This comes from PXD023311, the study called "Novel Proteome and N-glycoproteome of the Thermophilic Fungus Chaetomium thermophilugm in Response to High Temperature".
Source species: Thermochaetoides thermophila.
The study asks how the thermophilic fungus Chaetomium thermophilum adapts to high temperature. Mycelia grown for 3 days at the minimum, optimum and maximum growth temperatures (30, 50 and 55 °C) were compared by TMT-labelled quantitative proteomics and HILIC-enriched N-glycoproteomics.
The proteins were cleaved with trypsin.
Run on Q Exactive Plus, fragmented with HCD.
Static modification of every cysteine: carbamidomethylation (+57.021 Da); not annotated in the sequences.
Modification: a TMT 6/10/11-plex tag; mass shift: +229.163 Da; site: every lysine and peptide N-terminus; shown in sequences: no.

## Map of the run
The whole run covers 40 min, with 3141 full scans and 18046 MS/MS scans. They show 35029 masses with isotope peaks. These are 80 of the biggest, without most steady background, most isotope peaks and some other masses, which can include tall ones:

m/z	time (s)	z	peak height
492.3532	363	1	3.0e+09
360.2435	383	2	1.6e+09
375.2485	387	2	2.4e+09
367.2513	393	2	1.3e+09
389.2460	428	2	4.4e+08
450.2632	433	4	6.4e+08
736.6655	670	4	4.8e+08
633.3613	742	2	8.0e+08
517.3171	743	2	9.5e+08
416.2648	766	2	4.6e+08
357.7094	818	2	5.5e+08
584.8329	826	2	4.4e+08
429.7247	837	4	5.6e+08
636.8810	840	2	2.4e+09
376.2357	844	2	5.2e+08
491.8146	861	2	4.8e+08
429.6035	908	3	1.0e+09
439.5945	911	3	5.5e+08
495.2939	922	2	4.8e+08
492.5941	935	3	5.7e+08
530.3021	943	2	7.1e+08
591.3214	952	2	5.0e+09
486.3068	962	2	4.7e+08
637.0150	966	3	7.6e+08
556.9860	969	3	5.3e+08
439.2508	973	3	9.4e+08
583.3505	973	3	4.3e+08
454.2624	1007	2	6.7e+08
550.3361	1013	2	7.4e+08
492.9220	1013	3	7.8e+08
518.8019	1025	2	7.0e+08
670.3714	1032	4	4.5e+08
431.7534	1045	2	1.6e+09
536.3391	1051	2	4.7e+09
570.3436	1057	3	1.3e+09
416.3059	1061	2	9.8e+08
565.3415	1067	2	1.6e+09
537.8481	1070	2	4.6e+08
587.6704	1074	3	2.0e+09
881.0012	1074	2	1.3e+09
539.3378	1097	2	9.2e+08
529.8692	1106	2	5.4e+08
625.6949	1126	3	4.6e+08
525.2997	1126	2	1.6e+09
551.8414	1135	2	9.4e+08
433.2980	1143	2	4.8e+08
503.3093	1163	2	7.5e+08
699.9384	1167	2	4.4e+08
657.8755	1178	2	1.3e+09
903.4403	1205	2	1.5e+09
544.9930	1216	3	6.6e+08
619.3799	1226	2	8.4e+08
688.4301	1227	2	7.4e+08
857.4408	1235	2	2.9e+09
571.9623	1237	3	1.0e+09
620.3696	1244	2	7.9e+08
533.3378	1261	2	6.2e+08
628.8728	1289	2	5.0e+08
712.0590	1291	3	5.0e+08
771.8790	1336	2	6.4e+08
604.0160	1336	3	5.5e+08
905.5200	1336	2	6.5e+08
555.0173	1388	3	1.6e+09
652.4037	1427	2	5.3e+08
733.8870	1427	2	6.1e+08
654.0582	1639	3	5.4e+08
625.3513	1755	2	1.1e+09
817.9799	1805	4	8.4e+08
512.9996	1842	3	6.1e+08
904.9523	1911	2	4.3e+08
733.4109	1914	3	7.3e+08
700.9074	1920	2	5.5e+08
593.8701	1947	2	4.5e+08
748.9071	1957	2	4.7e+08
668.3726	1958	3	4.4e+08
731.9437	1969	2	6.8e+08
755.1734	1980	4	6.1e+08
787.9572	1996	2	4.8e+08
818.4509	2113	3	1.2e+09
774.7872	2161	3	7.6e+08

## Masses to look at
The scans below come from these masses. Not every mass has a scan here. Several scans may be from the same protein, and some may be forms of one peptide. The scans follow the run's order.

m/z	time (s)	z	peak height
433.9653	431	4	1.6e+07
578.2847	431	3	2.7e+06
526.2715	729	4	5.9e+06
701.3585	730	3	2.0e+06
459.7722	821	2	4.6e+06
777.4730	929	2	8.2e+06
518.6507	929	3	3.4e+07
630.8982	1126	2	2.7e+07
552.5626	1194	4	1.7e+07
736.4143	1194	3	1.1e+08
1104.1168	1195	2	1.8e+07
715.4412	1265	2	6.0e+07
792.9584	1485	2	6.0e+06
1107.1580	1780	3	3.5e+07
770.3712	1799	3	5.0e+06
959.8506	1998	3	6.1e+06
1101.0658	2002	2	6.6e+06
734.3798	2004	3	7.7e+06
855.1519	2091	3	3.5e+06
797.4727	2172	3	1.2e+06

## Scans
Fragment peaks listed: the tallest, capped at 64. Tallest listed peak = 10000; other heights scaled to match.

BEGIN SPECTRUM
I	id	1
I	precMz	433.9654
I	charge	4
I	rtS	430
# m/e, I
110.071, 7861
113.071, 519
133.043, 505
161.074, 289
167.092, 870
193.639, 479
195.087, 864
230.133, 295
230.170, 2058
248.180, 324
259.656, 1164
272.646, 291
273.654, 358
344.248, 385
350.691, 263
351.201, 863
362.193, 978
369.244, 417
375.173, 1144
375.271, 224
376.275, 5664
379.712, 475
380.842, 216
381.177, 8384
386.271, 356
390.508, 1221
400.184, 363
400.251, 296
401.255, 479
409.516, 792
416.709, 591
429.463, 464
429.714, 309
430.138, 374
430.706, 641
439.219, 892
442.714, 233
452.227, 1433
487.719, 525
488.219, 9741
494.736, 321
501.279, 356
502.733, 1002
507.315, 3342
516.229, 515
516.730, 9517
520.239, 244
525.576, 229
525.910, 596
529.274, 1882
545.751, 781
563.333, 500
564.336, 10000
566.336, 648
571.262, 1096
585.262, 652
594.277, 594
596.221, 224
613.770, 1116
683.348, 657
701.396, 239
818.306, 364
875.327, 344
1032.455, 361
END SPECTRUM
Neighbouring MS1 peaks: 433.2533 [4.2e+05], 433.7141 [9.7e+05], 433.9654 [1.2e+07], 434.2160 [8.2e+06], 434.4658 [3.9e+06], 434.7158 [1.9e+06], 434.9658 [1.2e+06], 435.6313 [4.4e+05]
ID: RCPGCDGHGMK, 0.99
Source protein: Mitochondrial protein import protein mas5-like protein (CTHT_0067190, G0SGQ5, Chaetomium thermophilum)
Ion assignments: 376.275: y1, 507.315: y2, 564.336: y3, 701.396: y4, 351.201: y4^2, 379.712: y5^2, 545.751: y8^2, 594.277: y9^2, 386.271: b1, 193.639: b1^2, 273.654: b2^2, 350.691: b4^2, 430.706: b5^2, 488.219: b6^2, 1032.455: b7, 516.730: b7^2, 585.262: b8^2, 390.508: b8^3, 613.770: b9^2, 409.516: b9^3, 529.274: b2-NH3, 683.348: b4-NH3, 429.463: parent-H2O^4, 429.714: parent-NH3^4, 167.092: internal GH-CO, 195.087: internal GH, 430.138: internal PGCD, 110.071: immonium H, 133.043: immonium C(cam), 230.170: cleaved tag

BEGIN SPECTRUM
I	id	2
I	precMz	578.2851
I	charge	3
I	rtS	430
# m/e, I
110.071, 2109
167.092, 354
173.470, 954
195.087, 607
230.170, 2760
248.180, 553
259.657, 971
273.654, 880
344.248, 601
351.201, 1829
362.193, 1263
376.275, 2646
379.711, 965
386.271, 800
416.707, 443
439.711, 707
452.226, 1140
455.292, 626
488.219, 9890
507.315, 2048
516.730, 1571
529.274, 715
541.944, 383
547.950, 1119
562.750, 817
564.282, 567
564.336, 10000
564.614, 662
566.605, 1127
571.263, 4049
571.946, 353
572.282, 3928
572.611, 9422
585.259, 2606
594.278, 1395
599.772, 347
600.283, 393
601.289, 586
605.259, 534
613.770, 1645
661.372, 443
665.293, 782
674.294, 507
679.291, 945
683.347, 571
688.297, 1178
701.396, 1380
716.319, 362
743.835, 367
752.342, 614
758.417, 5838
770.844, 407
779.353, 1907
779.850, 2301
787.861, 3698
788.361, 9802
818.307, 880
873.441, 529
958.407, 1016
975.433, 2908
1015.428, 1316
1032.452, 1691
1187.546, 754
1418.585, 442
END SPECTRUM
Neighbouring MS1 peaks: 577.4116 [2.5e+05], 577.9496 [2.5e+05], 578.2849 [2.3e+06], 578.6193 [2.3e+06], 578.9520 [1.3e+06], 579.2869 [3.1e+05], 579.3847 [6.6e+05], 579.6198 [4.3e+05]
Same neutral mass as scan 1, in a different charge state and at about the same time. Shared peaks include that scan's b9^2, y1, y2, y3, y4, y4^2, y5^2 and y9^2.
ID: RCPGCDGHGMK, 0.99
Source protein: Mitochondrial protein import protein mas5-like protein (CTHT_0067190, G0SGQ5, Chaetomium thermophilum)
Ion assignments: 376.275: y1, 507.315: y2, 564.336: y3, 701.396: y4, 351.201: y4^2, 758.417: y5, 379.711: y5^2, 873.441: y6, 1187.546: y9, 594.278: y9^2, 674.294: y10^2, 386.271: b1, 273.654: b2^2, 975.433: b6, 488.219: b6^2, 1032.452: b7, 516.730: b7^2, 585.259: b8^2, 613.770: b9^2, 679.291: b10^2, 665.293: y10-H2O^2, 529.274: b2-NH3, 683.347: b4-NH3, 958.407: b6-NH3, 1015.428: b7-NH3, 605.259: b9-NH3^2, 572.282: parent-H2O^3, 572.611: parent-NH3^3, 167.092: internal GH-CO, 195.087: internal GH, 110.071: immonium H, 230.170: cleaved tag

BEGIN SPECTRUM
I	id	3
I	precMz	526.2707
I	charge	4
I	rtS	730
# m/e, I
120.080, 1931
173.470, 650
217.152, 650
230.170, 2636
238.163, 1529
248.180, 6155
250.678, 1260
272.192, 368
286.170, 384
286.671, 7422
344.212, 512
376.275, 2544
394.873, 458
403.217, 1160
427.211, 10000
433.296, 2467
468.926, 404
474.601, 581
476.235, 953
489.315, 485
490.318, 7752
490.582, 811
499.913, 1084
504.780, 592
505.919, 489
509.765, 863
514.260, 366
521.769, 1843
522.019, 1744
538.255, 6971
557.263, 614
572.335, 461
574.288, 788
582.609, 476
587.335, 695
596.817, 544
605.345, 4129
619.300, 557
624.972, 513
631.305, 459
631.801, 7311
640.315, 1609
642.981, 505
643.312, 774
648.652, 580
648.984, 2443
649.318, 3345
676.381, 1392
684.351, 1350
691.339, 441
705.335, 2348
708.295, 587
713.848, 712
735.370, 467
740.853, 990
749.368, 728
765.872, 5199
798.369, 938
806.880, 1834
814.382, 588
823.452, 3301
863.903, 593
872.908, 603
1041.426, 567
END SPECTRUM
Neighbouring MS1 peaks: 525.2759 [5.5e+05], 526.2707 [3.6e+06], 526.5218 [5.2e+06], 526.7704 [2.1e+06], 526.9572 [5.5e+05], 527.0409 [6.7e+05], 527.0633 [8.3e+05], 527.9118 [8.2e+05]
ID: RADGSYREDFADGGK, 0.99
Source protein: PWWP domain-containing protein (CTHT_0009460, G0S0B8, Chaetomium thermophilum)
Ion assignments: 376.275: y1, 433.296: y2, 217.152: y2^2, 490.318: y3, 605.345: y4, 676.381: y5, 823.452: y6, 765.872: y12^2, 572.335: b3, 286.671: b3^2, 640.315: b9^2, 427.211: b9^3, 713.848: b10^2, 476.235: b10^3, 749.368: b11^2, 499.913: b11^3, 806.880: b12^2, 538.255: b12^3, 557.263: b13^3, 863.903: b14^2, 587.335: y4-H2O, 814.382: y13-H2O^2, 509.765: b7-NH3^2, 574.288: b8-NH3^2, 631.305: b9-H2O^2, 631.801: b9-NH3^2, 705.335: b10-NH3^2, 740.853: b11-NH3^2, 798.369: b12-NH3^2, 521.769: parent-H2O^4, 522.019: parent-NH3^4, 120.080: immonium F, 230.170: cleaved tag

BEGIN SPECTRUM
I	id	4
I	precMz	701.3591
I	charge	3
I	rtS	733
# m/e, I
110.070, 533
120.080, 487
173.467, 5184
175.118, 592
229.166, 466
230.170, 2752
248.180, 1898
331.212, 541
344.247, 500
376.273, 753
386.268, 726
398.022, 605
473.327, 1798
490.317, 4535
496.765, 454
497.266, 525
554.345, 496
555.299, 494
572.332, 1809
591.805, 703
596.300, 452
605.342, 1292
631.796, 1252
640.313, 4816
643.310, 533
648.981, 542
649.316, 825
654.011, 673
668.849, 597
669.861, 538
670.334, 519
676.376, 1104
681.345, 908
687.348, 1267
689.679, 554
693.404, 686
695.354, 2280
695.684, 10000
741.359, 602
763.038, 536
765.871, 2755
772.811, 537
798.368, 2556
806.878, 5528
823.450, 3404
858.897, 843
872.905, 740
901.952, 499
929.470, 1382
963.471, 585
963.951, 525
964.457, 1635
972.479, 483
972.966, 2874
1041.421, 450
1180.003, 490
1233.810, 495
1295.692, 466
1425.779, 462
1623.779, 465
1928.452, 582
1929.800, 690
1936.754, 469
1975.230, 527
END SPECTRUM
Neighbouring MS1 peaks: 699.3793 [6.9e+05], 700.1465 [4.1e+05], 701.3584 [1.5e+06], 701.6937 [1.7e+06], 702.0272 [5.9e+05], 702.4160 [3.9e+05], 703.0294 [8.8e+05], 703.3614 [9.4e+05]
Same neutral mass as scan 3, in a different charge state and at about the same time. Shared peaks include scan 3's b9^2, b12^2, y1, y3, y4, y5, y6 and y12^2.
ID: RADGSYREDFADGGK, 0.99
Source protein: PWWP domain-containing protein (CTHT_0009460, G0S0B8, Chaetomium thermophilum)
Ion assignments: 376.273: y1, 490.317: y3, 605.342: y4, 676.376: y5, 823.450: y6, 765.871: y12^2, 858.897: y14^2, 386.268: b1, 572.332: b3, 640.313: b9^2, 806.878: b12^2, 555.299: b3-NH3, 631.796: b9-NH3^2, 798.368: b12-NH3^2, 695.354: parent-H2O^3, 695.684: parent-NH3^3, 120.080: immonium F, 230.170: cleaved tag

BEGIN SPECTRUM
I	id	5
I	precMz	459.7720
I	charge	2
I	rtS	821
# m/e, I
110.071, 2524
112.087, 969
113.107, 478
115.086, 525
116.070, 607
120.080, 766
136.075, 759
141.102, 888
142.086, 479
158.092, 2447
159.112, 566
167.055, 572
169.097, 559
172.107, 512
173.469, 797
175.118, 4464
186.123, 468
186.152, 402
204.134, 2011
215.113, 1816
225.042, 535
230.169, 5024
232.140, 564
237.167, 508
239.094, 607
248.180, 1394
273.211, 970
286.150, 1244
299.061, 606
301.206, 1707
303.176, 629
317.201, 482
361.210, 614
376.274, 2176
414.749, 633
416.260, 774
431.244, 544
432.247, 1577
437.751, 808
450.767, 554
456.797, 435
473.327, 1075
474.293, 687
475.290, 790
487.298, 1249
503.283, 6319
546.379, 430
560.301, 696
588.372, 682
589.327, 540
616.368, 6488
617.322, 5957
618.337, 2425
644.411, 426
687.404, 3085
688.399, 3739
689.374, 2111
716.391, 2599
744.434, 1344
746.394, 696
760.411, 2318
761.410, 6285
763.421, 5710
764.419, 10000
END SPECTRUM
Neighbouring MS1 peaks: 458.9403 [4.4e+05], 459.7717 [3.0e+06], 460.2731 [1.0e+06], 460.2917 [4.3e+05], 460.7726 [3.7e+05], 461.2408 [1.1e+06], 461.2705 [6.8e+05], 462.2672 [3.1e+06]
ID: AMALAGR, 0.99
Source protein: UDP-N-acetylglucosamine transporter-like protein (CTHT_0003210, G0RZJ8, Chaetomium thermophilum)
Ion assignments: 175.118: y1, 232.140: y2, 303.176: y3, 416.260: y4, 487.298: y5, 618.337: y6, 301.206: b1, 432.247: b2, 503.283: b3, 616.368: b4, 687.404: b5, 158.092: y1-NH3, 215.113: y2-NH3, 286.150: y3-NH3, 273.211: a1, 475.290: a3, 588.372: a4, 450.767: parent-H2O^2, 112.087: immonium R-NH3, 230.169: cleaved tag

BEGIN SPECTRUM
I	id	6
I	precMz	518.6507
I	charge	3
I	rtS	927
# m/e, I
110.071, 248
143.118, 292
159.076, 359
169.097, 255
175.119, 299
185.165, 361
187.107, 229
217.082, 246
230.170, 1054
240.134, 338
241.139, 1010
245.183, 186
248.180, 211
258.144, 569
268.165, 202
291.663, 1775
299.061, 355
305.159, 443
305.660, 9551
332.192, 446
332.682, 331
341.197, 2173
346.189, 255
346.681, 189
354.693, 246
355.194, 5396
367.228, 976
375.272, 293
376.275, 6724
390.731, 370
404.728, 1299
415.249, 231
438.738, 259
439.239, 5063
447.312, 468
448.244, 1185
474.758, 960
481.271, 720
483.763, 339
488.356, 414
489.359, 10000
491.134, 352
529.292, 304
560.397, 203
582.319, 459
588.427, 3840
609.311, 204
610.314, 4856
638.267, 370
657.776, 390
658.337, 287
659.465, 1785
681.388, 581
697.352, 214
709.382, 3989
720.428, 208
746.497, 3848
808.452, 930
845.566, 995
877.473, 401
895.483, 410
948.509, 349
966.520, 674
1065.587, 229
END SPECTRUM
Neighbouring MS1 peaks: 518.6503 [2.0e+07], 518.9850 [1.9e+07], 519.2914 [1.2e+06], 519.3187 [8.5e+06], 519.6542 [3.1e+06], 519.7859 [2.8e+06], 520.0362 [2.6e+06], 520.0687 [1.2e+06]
ID: HNEVVSAVIK, 0.99
Source protein: Coatomer subunit beta' (CTHT_0037490, G0S7Y9, Chaetomium thermophilum)
Ion assignments: 376.275: y1, 489.359: y2, 245.183: y2^2, 588.427: y3, 659.465: y4, 746.497: y5, 845.566: y6, 367.228: b1, 481.271: b2, 241.139: b2^2, 610.314: b3, 305.660: b3^2, 709.382: b4, 355.194: b4^2, 808.452: b5, 404.728: b5^2, 895.483: b6, 448.244: b6^2, 966.520: b7, 483.763: b7^2, 1065.587: b8, 346.189: b4-H2O^2, 346.681: b4-NH3^2, 877.473: b6-H2O, 439.239: b6-H2O^2, 948.509: b7-H2O, 474.758: b7-H2O^2, 582.319: a3, 681.388: a4, 159.076: internal SA, 169.097: internal VS-H2O, 187.107: internal VS, 240.134: internal VSA-H2O, 258.144: internal VSA, 110.071: immonium H, 230.170: cleaved tag

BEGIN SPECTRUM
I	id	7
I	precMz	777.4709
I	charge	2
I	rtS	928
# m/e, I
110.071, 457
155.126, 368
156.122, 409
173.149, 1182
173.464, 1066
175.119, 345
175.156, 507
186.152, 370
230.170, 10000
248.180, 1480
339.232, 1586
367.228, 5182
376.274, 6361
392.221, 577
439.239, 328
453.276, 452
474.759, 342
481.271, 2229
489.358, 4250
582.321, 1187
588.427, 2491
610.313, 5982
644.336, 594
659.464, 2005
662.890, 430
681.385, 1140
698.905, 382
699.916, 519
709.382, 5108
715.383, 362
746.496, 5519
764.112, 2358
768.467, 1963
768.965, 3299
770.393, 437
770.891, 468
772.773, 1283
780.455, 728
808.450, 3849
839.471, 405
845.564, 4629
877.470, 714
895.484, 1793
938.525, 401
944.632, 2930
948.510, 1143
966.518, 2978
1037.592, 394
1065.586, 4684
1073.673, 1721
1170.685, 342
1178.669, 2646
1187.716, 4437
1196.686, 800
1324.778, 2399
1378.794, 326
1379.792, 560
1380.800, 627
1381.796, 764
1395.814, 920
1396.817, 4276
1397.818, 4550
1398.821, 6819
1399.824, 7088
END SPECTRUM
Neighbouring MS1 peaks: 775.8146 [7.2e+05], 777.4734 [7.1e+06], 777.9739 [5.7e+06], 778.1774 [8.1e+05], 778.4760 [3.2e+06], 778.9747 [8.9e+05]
The same neutral mass as scan 6, at another charge and at about the same time. The peaks in common include that scan's b7, b8, y1, y2, y3, y4, y5 and y6.
ID: HNEVVSAVIK, 0.99
Source protein: Coatomer subunit beta' (CTHT_0037490, G0S7Y9, Chaetomium thermophilum)
Ion assignments: 376.274: y1, 489.358: y2, 588.427: y3, 659.464: y4, 746.496: y5, 845.564: y6, 944.632: y7, 1073.673: y8, 1187.716: y9, 367.228: b1, 481.271: b2, 610.313: b3, 709.382: b4, 808.450: b5, 895.484: b6, 966.518: b7, 1065.586: b8, 1178.669: b9, 1170.685: y9-NH3, 877.470: b6-H2O, 439.239: b6-H2O^2, 948.510: b7-H2O, 474.759: b7-H2O^2, 339.232: a1, 453.276: a2, 582.321: a3, 681.385: a4, 780.455: a5, 938.525: a7, 1037.592: a8, 768.467: parent-H2O^2, 768.965: parent-NH3^2, 110.071: immonium H, 230.170: cleaved tag

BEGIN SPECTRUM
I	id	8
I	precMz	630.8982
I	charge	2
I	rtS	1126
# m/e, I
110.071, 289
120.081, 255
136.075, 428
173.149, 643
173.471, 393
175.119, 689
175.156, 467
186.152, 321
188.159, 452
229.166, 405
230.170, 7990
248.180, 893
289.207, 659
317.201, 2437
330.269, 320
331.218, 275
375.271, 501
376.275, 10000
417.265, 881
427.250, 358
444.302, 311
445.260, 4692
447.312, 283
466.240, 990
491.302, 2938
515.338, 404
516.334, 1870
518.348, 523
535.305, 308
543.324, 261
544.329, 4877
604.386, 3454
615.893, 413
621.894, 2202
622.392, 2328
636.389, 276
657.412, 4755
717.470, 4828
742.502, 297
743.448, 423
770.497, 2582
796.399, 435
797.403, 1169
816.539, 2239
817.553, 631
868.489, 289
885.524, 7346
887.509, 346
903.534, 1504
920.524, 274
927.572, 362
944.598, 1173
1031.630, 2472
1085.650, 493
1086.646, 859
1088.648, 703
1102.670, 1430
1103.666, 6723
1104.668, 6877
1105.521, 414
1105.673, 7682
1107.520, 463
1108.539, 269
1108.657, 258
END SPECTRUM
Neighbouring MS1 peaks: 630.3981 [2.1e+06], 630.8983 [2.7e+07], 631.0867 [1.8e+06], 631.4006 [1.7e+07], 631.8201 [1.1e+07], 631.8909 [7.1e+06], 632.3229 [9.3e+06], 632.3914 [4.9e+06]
ID: SQVLLDK, 0.99
Source protein: PWWP domain-containing protein (CTHT_0009460, G0S0B8, Chaetomium thermophilum)
Ion assignments: 376.275: y1, 491.302: y2, 604.386: y3, 717.470: y4, 816.539: y5, 944.598: y6, 317.201: b1, 445.260: b2, 544.329: b3, 657.412: b4, 770.497: b5, 885.524: b6, 927.572: y6-NH3, 427.250: b2-H2O, 868.489: b6-NH3, 289.207: a1, 417.265: a2, 516.334: a3, 742.502: a5, 621.894: parent-H2O^2, 622.392: parent-NH3^2, 230.170: cleaved tag

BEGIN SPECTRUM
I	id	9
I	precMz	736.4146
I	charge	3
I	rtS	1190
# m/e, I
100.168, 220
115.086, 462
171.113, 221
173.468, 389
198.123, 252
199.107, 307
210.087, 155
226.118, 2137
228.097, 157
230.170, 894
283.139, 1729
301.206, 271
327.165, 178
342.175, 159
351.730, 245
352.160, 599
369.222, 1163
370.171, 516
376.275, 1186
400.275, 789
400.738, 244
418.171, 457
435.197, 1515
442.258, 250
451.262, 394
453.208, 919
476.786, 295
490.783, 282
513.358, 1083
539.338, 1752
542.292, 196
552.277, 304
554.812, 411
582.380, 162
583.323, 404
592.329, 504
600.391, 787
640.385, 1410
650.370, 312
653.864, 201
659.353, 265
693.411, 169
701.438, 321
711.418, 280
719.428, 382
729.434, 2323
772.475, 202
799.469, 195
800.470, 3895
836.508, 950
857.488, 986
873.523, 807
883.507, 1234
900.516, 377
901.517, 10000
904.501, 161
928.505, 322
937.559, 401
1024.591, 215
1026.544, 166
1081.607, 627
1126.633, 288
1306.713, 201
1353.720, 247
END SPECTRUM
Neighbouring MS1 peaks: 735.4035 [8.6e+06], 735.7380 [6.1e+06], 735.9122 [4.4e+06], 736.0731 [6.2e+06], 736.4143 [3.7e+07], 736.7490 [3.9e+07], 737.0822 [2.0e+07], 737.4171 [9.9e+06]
ID: AVISEATPQGSTVPTYK, 0.99
Source protein: Putative dynein light chain protein (CTHT_0045940, G0S9H8, Chaetomium thermophilum)
Ion assignments: 376.275: y1, 539.338: y2, 640.385: y3, 369.222: y4^2, 836.508: y5, 937.559: y6, 1024.591: y7, 1081.607: y8, 1306.713: y10, 653.864: y10^2, 301.206: b1, 400.275: b2, 513.358: b3, 600.391: b4, 729.434: b5, 800.470: b6, 901.517: b7, 1126.633: b9, 719.428: y4-H2O, 582.380: b4-H2O, 711.418: b5-H2O, 883.507: b7-H2O, 1353.720: b12-H2O, 701.438: a5, 772.475: a6, 873.523: a7, 171.113: internal TP-CO, 198.123: internal PQ-CO, 199.107: internal TP, 226.118: internal PQ, 283.139: internal PQG, 327.165: internal TPQ, 370.171: internal PQGS, 230.170: cleaved tag

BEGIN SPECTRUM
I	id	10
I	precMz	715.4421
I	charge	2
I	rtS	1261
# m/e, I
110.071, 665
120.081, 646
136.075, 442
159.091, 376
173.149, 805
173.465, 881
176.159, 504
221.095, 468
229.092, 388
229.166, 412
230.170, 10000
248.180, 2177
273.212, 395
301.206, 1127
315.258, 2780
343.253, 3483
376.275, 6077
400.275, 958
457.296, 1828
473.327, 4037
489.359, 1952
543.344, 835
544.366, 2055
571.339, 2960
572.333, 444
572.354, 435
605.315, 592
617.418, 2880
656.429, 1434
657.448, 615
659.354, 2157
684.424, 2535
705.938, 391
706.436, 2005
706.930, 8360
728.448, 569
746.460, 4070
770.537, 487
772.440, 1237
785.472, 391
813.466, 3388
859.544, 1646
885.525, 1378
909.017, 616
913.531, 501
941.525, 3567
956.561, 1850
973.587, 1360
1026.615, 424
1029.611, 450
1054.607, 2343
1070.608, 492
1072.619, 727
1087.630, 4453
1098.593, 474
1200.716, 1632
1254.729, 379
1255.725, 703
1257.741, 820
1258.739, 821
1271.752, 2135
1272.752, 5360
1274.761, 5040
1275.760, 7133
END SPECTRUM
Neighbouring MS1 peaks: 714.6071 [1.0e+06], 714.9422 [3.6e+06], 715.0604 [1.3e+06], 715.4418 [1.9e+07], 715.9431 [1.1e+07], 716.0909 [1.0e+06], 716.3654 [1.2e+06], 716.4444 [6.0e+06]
ID: INNIEQIK, 0.99
Source protein: Methylthioribulose-1-phosphate dehydratase (MDE1, G0SDZ8, Chaetomium thermophilum)
Ion assignments: 376.275: y1, 489.359: y2, 617.418: y3, 746.460: y4, 859.544: y5, 973.587: y6, 1087.630: y7, 343.253: b1, 457.296: b2, 571.339: b3, 684.424: b4, 813.466: b5, 941.525: b6, 1054.607: b7, 728.448: y4-H2O, 956.561: y6-NH3, 1070.608: y7-NH3, 315.258: a1, 543.344: a3, 656.429: a4, 785.472: a5, 913.531: a6, 1026.615: a7, 706.436: parent-H2O^2, 706.930: parent-NH3^2, 229.092: internal NN, 230.170: cleaved tag

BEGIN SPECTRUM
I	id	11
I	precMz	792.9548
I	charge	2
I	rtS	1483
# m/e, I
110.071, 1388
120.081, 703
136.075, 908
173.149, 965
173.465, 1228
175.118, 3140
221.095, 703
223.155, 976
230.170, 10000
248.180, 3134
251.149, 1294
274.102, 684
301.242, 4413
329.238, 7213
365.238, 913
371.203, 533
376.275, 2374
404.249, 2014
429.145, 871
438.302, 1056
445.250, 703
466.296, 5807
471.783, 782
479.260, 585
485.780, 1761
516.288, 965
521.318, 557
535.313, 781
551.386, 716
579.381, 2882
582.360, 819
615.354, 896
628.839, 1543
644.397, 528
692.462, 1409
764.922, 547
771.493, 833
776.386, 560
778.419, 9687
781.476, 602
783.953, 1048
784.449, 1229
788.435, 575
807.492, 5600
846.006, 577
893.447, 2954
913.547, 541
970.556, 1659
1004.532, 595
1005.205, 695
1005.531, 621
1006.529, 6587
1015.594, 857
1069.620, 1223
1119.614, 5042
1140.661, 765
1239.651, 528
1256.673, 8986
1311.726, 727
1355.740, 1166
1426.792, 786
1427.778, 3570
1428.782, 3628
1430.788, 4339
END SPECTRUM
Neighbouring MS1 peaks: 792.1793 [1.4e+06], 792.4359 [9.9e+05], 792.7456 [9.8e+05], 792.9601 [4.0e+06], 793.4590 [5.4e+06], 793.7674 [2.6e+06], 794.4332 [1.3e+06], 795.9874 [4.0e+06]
ID: VHLLDYVAGNVR, 0.99
Source protein: Imidazole glycerol phosphate synthase hisHF (CTHT_0040360, G0S9Y8, Chaetomium thermophilum)
Ion assignments: 175.118: y1, 445.250: y4, 516.288: y5, 615.354: y6, 778.419: y7, 893.447: y8, 1006.529: y9, 1119.614: y10, 1256.673: y11, 628.839: y11^2, 329.238: b1, 466.296: b2, 579.381: b3, 692.462: b4, 807.492: b5, 970.556: b6, 485.780: b6^2, 1069.620: b7, 535.313: b7^2, 1140.661: b8, 1311.726: b10, 371.203: y3-NH3, 1239.651: y11-NH3, 301.242: a1, 438.302: a2, 551.386: a3, 783.953: parent-H2O^2, 784.449: parent-NH3^2, 223.155: internal HL-CO, 251.149: internal HL, 479.260: internal HLLD, 110.071: immonium H, 136.075: immonium Y, 230.170: cleaved tag

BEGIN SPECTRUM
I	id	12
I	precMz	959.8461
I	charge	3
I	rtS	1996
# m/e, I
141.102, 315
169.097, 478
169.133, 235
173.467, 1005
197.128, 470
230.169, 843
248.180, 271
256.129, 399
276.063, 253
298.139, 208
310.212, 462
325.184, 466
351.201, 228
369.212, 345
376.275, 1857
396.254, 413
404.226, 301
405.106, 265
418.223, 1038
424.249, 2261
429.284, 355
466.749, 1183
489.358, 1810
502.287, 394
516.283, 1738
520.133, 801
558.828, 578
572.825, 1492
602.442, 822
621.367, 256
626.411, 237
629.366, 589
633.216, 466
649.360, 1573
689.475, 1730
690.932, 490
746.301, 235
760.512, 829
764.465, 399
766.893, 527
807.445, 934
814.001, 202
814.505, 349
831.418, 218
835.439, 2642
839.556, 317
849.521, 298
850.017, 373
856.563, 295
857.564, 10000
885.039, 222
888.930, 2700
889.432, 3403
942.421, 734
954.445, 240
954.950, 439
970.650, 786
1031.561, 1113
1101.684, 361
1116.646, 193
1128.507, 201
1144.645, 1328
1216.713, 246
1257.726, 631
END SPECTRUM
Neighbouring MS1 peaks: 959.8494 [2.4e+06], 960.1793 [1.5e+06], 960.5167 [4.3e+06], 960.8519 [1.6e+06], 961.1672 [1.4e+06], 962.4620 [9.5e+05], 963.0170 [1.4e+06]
ID: GHPQWPVIICDEDMLPASLLK, 0.99
Source protein: PWWP domain-containing protein (CTHT_0009460, G0S0B8, Chaetomium thermophilum)
Ion assignments: 376.275: y1, 489.358: y2, 602.442: y3, 689.475: y4, 760.512: y5, 857.564: y6, 429.284: y6^2, 970.650: y7, 1101.684: y8, 1216.713: y9, 424.249: b2, 649.360: b4, 325.184: b4^2, 835.439: b5, 418.223: b5^2, 466.749: b6^2, 1031.561: b7, 516.283: b7^2, 1144.645: b8, 572.825: b8^2, 1257.726: b9, 629.366: b9^2, 766.893: b11^2, 831.418: b12^2, 888.930: b13^2, 954.445: b14^2, 839.556: y6-H2O, 396.254: a2, 621.367: a4, 807.445: a5, 1116.646: a8, 141.102: internal PA-CO, 169.097: internal PA, 169.133: internal PV-CO, 197.128: internal PV, 256.129: internal PAS, 276.063: internal CD, 310.212: internal PVI, 369.212: internal LPAS, 405.106: internal CDE, 520.133: internal CDED, 230.169: cleaved tag, 889.432: b13^2 M+1, 954.950: b14^2 M+1

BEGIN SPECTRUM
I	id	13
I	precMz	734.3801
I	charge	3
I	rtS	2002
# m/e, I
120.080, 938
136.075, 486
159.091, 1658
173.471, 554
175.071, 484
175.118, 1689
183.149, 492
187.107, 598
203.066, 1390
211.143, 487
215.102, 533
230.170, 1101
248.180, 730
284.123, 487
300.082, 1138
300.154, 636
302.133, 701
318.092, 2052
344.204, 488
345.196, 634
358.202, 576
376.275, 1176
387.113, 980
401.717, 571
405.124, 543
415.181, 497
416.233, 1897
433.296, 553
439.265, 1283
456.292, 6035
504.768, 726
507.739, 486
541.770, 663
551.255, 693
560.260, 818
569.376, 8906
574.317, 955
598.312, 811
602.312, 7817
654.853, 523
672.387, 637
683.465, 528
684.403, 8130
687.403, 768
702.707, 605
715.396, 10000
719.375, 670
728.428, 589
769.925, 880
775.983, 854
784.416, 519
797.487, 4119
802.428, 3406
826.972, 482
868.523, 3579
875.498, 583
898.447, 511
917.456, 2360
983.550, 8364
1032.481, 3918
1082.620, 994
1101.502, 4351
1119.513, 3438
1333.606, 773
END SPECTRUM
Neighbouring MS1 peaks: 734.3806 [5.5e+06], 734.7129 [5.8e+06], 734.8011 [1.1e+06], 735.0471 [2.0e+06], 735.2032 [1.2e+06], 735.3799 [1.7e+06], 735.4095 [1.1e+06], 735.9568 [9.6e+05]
ID: DAWLSDDSVDALDLPLAR, 0.99
Source protein: pyridoxal kinase (CTHT_0061020, G0SF71, Chaetomium thermophilum)
Ion assignments: 175.118: y1, 456.292: y4, 569.376: y5, 684.403: y6, 797.487: y7, 868.523: y8, 983.550: y9, 1082.620: y10, 345.196: b1, 416.233: b2, 602.312: b3, 715.396: b4, 802.428: b5, 917.456: b6, 1032.481: b7, 1119.513: b8, 1333.606: b10, 439.265: y4-NH3, 784.416: b5-H2O, 1101.502: b8-H2O, 574.317: a3, 687.403: a4, 175.071: internal SD-CO, 183.149: internal LP-CO, 187.107: internal SV, 203.066: internal SD, 211.143: internal LP, 215.102: internal VD, 284.123: internal DSV-H2O, 300.082: internal SDD-H2O, 300.154: internal DAL, 302.133: internal DSV, 318.092: internal SDD, 405.124: internal SDDS, 415.181: internal DALD, 159.091: immonium W, 230.170: cleaved tag

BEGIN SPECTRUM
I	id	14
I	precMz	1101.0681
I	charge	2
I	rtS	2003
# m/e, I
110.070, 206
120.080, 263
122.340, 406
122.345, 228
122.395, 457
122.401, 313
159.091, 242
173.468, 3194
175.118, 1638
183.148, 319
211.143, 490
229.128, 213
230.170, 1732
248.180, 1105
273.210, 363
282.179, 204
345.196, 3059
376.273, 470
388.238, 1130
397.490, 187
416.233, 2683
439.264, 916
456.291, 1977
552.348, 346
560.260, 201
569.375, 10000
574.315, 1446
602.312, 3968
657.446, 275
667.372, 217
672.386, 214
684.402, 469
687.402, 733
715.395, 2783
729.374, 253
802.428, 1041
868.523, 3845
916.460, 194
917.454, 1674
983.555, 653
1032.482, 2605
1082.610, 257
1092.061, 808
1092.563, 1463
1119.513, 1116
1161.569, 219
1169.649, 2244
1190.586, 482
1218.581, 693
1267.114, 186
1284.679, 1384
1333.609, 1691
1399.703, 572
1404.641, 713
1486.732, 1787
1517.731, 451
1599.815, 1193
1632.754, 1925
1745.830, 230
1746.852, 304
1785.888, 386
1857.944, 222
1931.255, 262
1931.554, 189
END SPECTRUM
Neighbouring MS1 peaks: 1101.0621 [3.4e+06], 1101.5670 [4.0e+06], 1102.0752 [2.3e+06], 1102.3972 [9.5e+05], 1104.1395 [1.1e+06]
Same neutral mass as scan 13, in a different charge state and at about the same time. The peaks in common include that scan's b10, y1, y4, y5, y6, y8, y9 and y10.
ID: DAWLSDDSVDALDLPLAR, 0.99
Source protein: pyridoxal kinase (CTHT_0061020, G0SF71, Chaetomium thermophilum)
Ion assignments: 175.118: y1, 456.291: y4, 569.375: y5, 684.402: y6, 868.523: y8, 983.555: y9, 1082.610: y10, 1169.649: y11, 1284.679: y12, 1399.703: y13, 1486.732: y14, 1599.815: y15, 1785.888: y16, 345.196: b1, 416.233: b2, 602.312: b3, 715.395: b4, 802.428: b5, 917.454: b6, 1032.482: b7, 1119.513: b8, 1218.581: b9, 1333.609: b10, 1404.641: b11, 1517.731: b12, 1632.754: b13, 1745.830: b14, 229.128: y2-NH3, 439.264: y4-NH3, 552.348: y5-NH3, 667.372: y6-NH3, 388.238: a2, 574.315: a3, 687.402: a4, 1190.586: a9, 1092.061: parent-H2O^2, 183.148: internal LP-CO, 211.143: internal LP, 282.179: internal PLA, 159.091: immonium W, 230.170: cleaved tag, 1092.563: parent-H2O^2 M+1

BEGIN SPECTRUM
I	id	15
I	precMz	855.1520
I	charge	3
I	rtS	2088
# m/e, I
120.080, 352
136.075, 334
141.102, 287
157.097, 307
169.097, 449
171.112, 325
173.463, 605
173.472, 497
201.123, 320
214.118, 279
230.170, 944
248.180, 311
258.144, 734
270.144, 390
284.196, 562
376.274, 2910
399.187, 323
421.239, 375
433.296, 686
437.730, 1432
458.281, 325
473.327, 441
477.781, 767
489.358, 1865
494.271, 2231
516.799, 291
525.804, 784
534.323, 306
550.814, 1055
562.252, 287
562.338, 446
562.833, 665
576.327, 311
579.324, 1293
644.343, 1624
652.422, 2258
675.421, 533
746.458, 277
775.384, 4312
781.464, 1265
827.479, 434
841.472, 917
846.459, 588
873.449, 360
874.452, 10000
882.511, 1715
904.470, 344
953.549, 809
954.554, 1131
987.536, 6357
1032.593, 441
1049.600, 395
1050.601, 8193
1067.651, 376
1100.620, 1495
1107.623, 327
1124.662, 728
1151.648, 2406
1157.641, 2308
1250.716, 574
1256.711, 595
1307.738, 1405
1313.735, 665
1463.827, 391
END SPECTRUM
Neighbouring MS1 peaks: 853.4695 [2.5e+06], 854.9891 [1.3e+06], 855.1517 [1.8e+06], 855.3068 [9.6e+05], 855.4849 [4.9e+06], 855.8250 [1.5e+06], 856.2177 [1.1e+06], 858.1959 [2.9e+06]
ID: LDADMVILGVGVTPATEYLK, 0.99
Source protein: Putative 2 iron, 2 sulfur cluster binding protein (CTHT_0047550, G0S9X8, Chaetomium thermophilum)
Ion assignments: 376.274: y1, 489.358: y2, 652.422: y3, 781.464: y4, 882.511: y5, 953.549: y6, 1050.601: y7, 525.804: y7^2, 1151.648: y8, 576.327: y8^2, 1250.716: y9, 1307.738: y10, 1463.827: y12, 458.281: b2, 644.343: b4, 775.384: b5, 874.452: b6, 987.536: b7, 1100.620: b8, 1157.641: b9, 1256.711: b10, 1313.735: b11, 1032.593: y7-H2O, 516.799: y7-H2O^2, 846.459: a6, 141.102: internal PA-CO, 157.097: internal GV, 169.097: internal PA, 171.112: internal LG, 201.123: internal VT, 214.118: internal GVG, 258.144: internal GVT, 270.144: internal TPA, 284.196: internal ILG, 399.187: internal PATE, 562.252: internal PATEY, 136.075: immonium Y, 230.170: cleaved tag

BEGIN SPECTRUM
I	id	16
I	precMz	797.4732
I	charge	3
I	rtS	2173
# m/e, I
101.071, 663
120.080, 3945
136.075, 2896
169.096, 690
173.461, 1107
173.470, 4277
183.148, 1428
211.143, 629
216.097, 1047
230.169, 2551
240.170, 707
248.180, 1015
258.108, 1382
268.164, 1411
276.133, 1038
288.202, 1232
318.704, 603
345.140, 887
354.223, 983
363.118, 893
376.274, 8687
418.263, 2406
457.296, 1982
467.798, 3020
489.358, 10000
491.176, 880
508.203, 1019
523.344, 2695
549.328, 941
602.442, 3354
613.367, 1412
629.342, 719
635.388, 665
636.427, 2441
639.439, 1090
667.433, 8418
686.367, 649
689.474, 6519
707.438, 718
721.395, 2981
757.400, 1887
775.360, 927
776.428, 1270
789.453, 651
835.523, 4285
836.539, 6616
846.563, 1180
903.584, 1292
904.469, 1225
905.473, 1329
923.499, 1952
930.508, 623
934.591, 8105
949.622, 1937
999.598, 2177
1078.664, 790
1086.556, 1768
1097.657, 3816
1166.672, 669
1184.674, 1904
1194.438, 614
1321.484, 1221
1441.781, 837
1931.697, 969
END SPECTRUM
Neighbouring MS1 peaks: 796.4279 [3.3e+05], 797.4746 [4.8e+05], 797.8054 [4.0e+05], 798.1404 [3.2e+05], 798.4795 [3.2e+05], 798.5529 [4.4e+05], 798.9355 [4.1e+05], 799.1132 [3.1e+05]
ID: INPLPAVYSQELFSIIK, 0.99
Source protein: non-specific serine/threonine protein kinase (CTHT_0014250, G0S1N6, Chaetomium thermophilum)
Ion assignments: 376.274: y1, 489.358: y2, 602.442: y3, 689.474: y4, 836.539: y5, 949.622: y6, 1078.664: y7, 457.296: b2, 667.433: b4, 835.523: b6, 934.591: b7, 1097.657: b8, 1184.674: b9, 1441.781: b11, 1166.672: b9-H2O, 639.439: a4, 169.096: internal PA, 183.148: internal PL-CO, 211.143: internal PL, 216.097: internal SQ, 258.108: internal QE, 268.164: internal PAV, 345.140: internal SQE, 508.203: internal YSQE, 101.071: immonium Q, 120.080: immonium F, 136.075: immonium Y, 230.169: cleaved tag

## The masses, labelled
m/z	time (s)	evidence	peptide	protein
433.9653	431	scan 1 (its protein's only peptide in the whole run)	RCPGCDGHGMK	Mitochondrial protein import protein mas5-like protein (G0SGQ5) (rests on one peptide)
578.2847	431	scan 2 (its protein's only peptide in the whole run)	RCPGCDGHGMK	Mitochondrial protein import protein mas5-like protein (G0SGQ5) (rests on one peptide)
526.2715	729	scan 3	RADGSYREDFADGGK	PWWP domain-containing protein (G0S0B8)
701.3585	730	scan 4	RADGSYREDFADGGK	PWWP domain-containing protein (G0S0B8)
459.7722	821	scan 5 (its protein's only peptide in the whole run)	AMALAGR	UDP-N-acetylglucosamine transporter-like protein (G0RZJ8) (rests on one peptide)
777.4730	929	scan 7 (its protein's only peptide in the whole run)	HNEVVSAVIK	Coatomer subunit beta' (G0S7Y9) (rests on one peptide)
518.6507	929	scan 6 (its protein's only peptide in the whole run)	HNEVVSAVIK	Coatomer subunit beta' (G0S7Y9) (rests on one peptide)
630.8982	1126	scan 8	SQVLLDK	PWWP domain-containing protein (G0S0B8)
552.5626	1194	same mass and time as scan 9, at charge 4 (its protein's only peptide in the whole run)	AVISEATPQGSTVPTYK	Putative dynein light chain protein (G0S9H8) (rests on one peptide)
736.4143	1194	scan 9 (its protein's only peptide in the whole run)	AVISEATPQGSTVPTYK	Putative dynein light chain protein (G0S9H8) (rests on one peptide)
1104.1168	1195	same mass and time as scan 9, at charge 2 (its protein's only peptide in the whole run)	AVISEATPQGSTVPTYK	Putative dynein light chain protein (G0S9H8) (rests on one peptide)
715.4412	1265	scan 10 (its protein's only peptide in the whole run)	INNIEQIK	MDE1 (rests on one peptide)
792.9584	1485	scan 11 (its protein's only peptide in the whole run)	VHLLDYVAGNVR	Imidazole glycerol phosphate synthase hisHF (G0S9Y8) (rests on one peptide)
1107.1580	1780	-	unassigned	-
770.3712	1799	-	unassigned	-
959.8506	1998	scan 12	GHPQWPVIICDEDMLPASLLK	PWWP domain-containing protein (G0S0B8)
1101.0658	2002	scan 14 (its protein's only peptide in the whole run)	DAWLSDDSVDALDLPLAR	pyridoxal kinase (G0SF71) (rests on one peptide)
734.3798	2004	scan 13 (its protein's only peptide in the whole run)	DAWLSDDSVDALDLPLAR	pyridoxal kinase (G0SF71) (rests on one peptide)
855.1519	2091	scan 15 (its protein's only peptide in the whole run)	LDADMVILGVGVTPATEYLK	Putative 2 iron, 2 sulfur cluster binding protein (G0S9X8) (rests on one peptide)
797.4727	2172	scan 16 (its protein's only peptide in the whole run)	INPLPAVYSQELFSIIK	non-specific serine/threonine protein kinase (G0S1N6) (rests on one peptide)

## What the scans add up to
- Scans 3, 4, 8 and 12: 3 peptides of PWWP domain-containing protein (CTHT_0009460, G0S0B8, Chaetomium thermophilum). These scans cover residues 155-175, 183-197 and 453-459 of its 544 residues.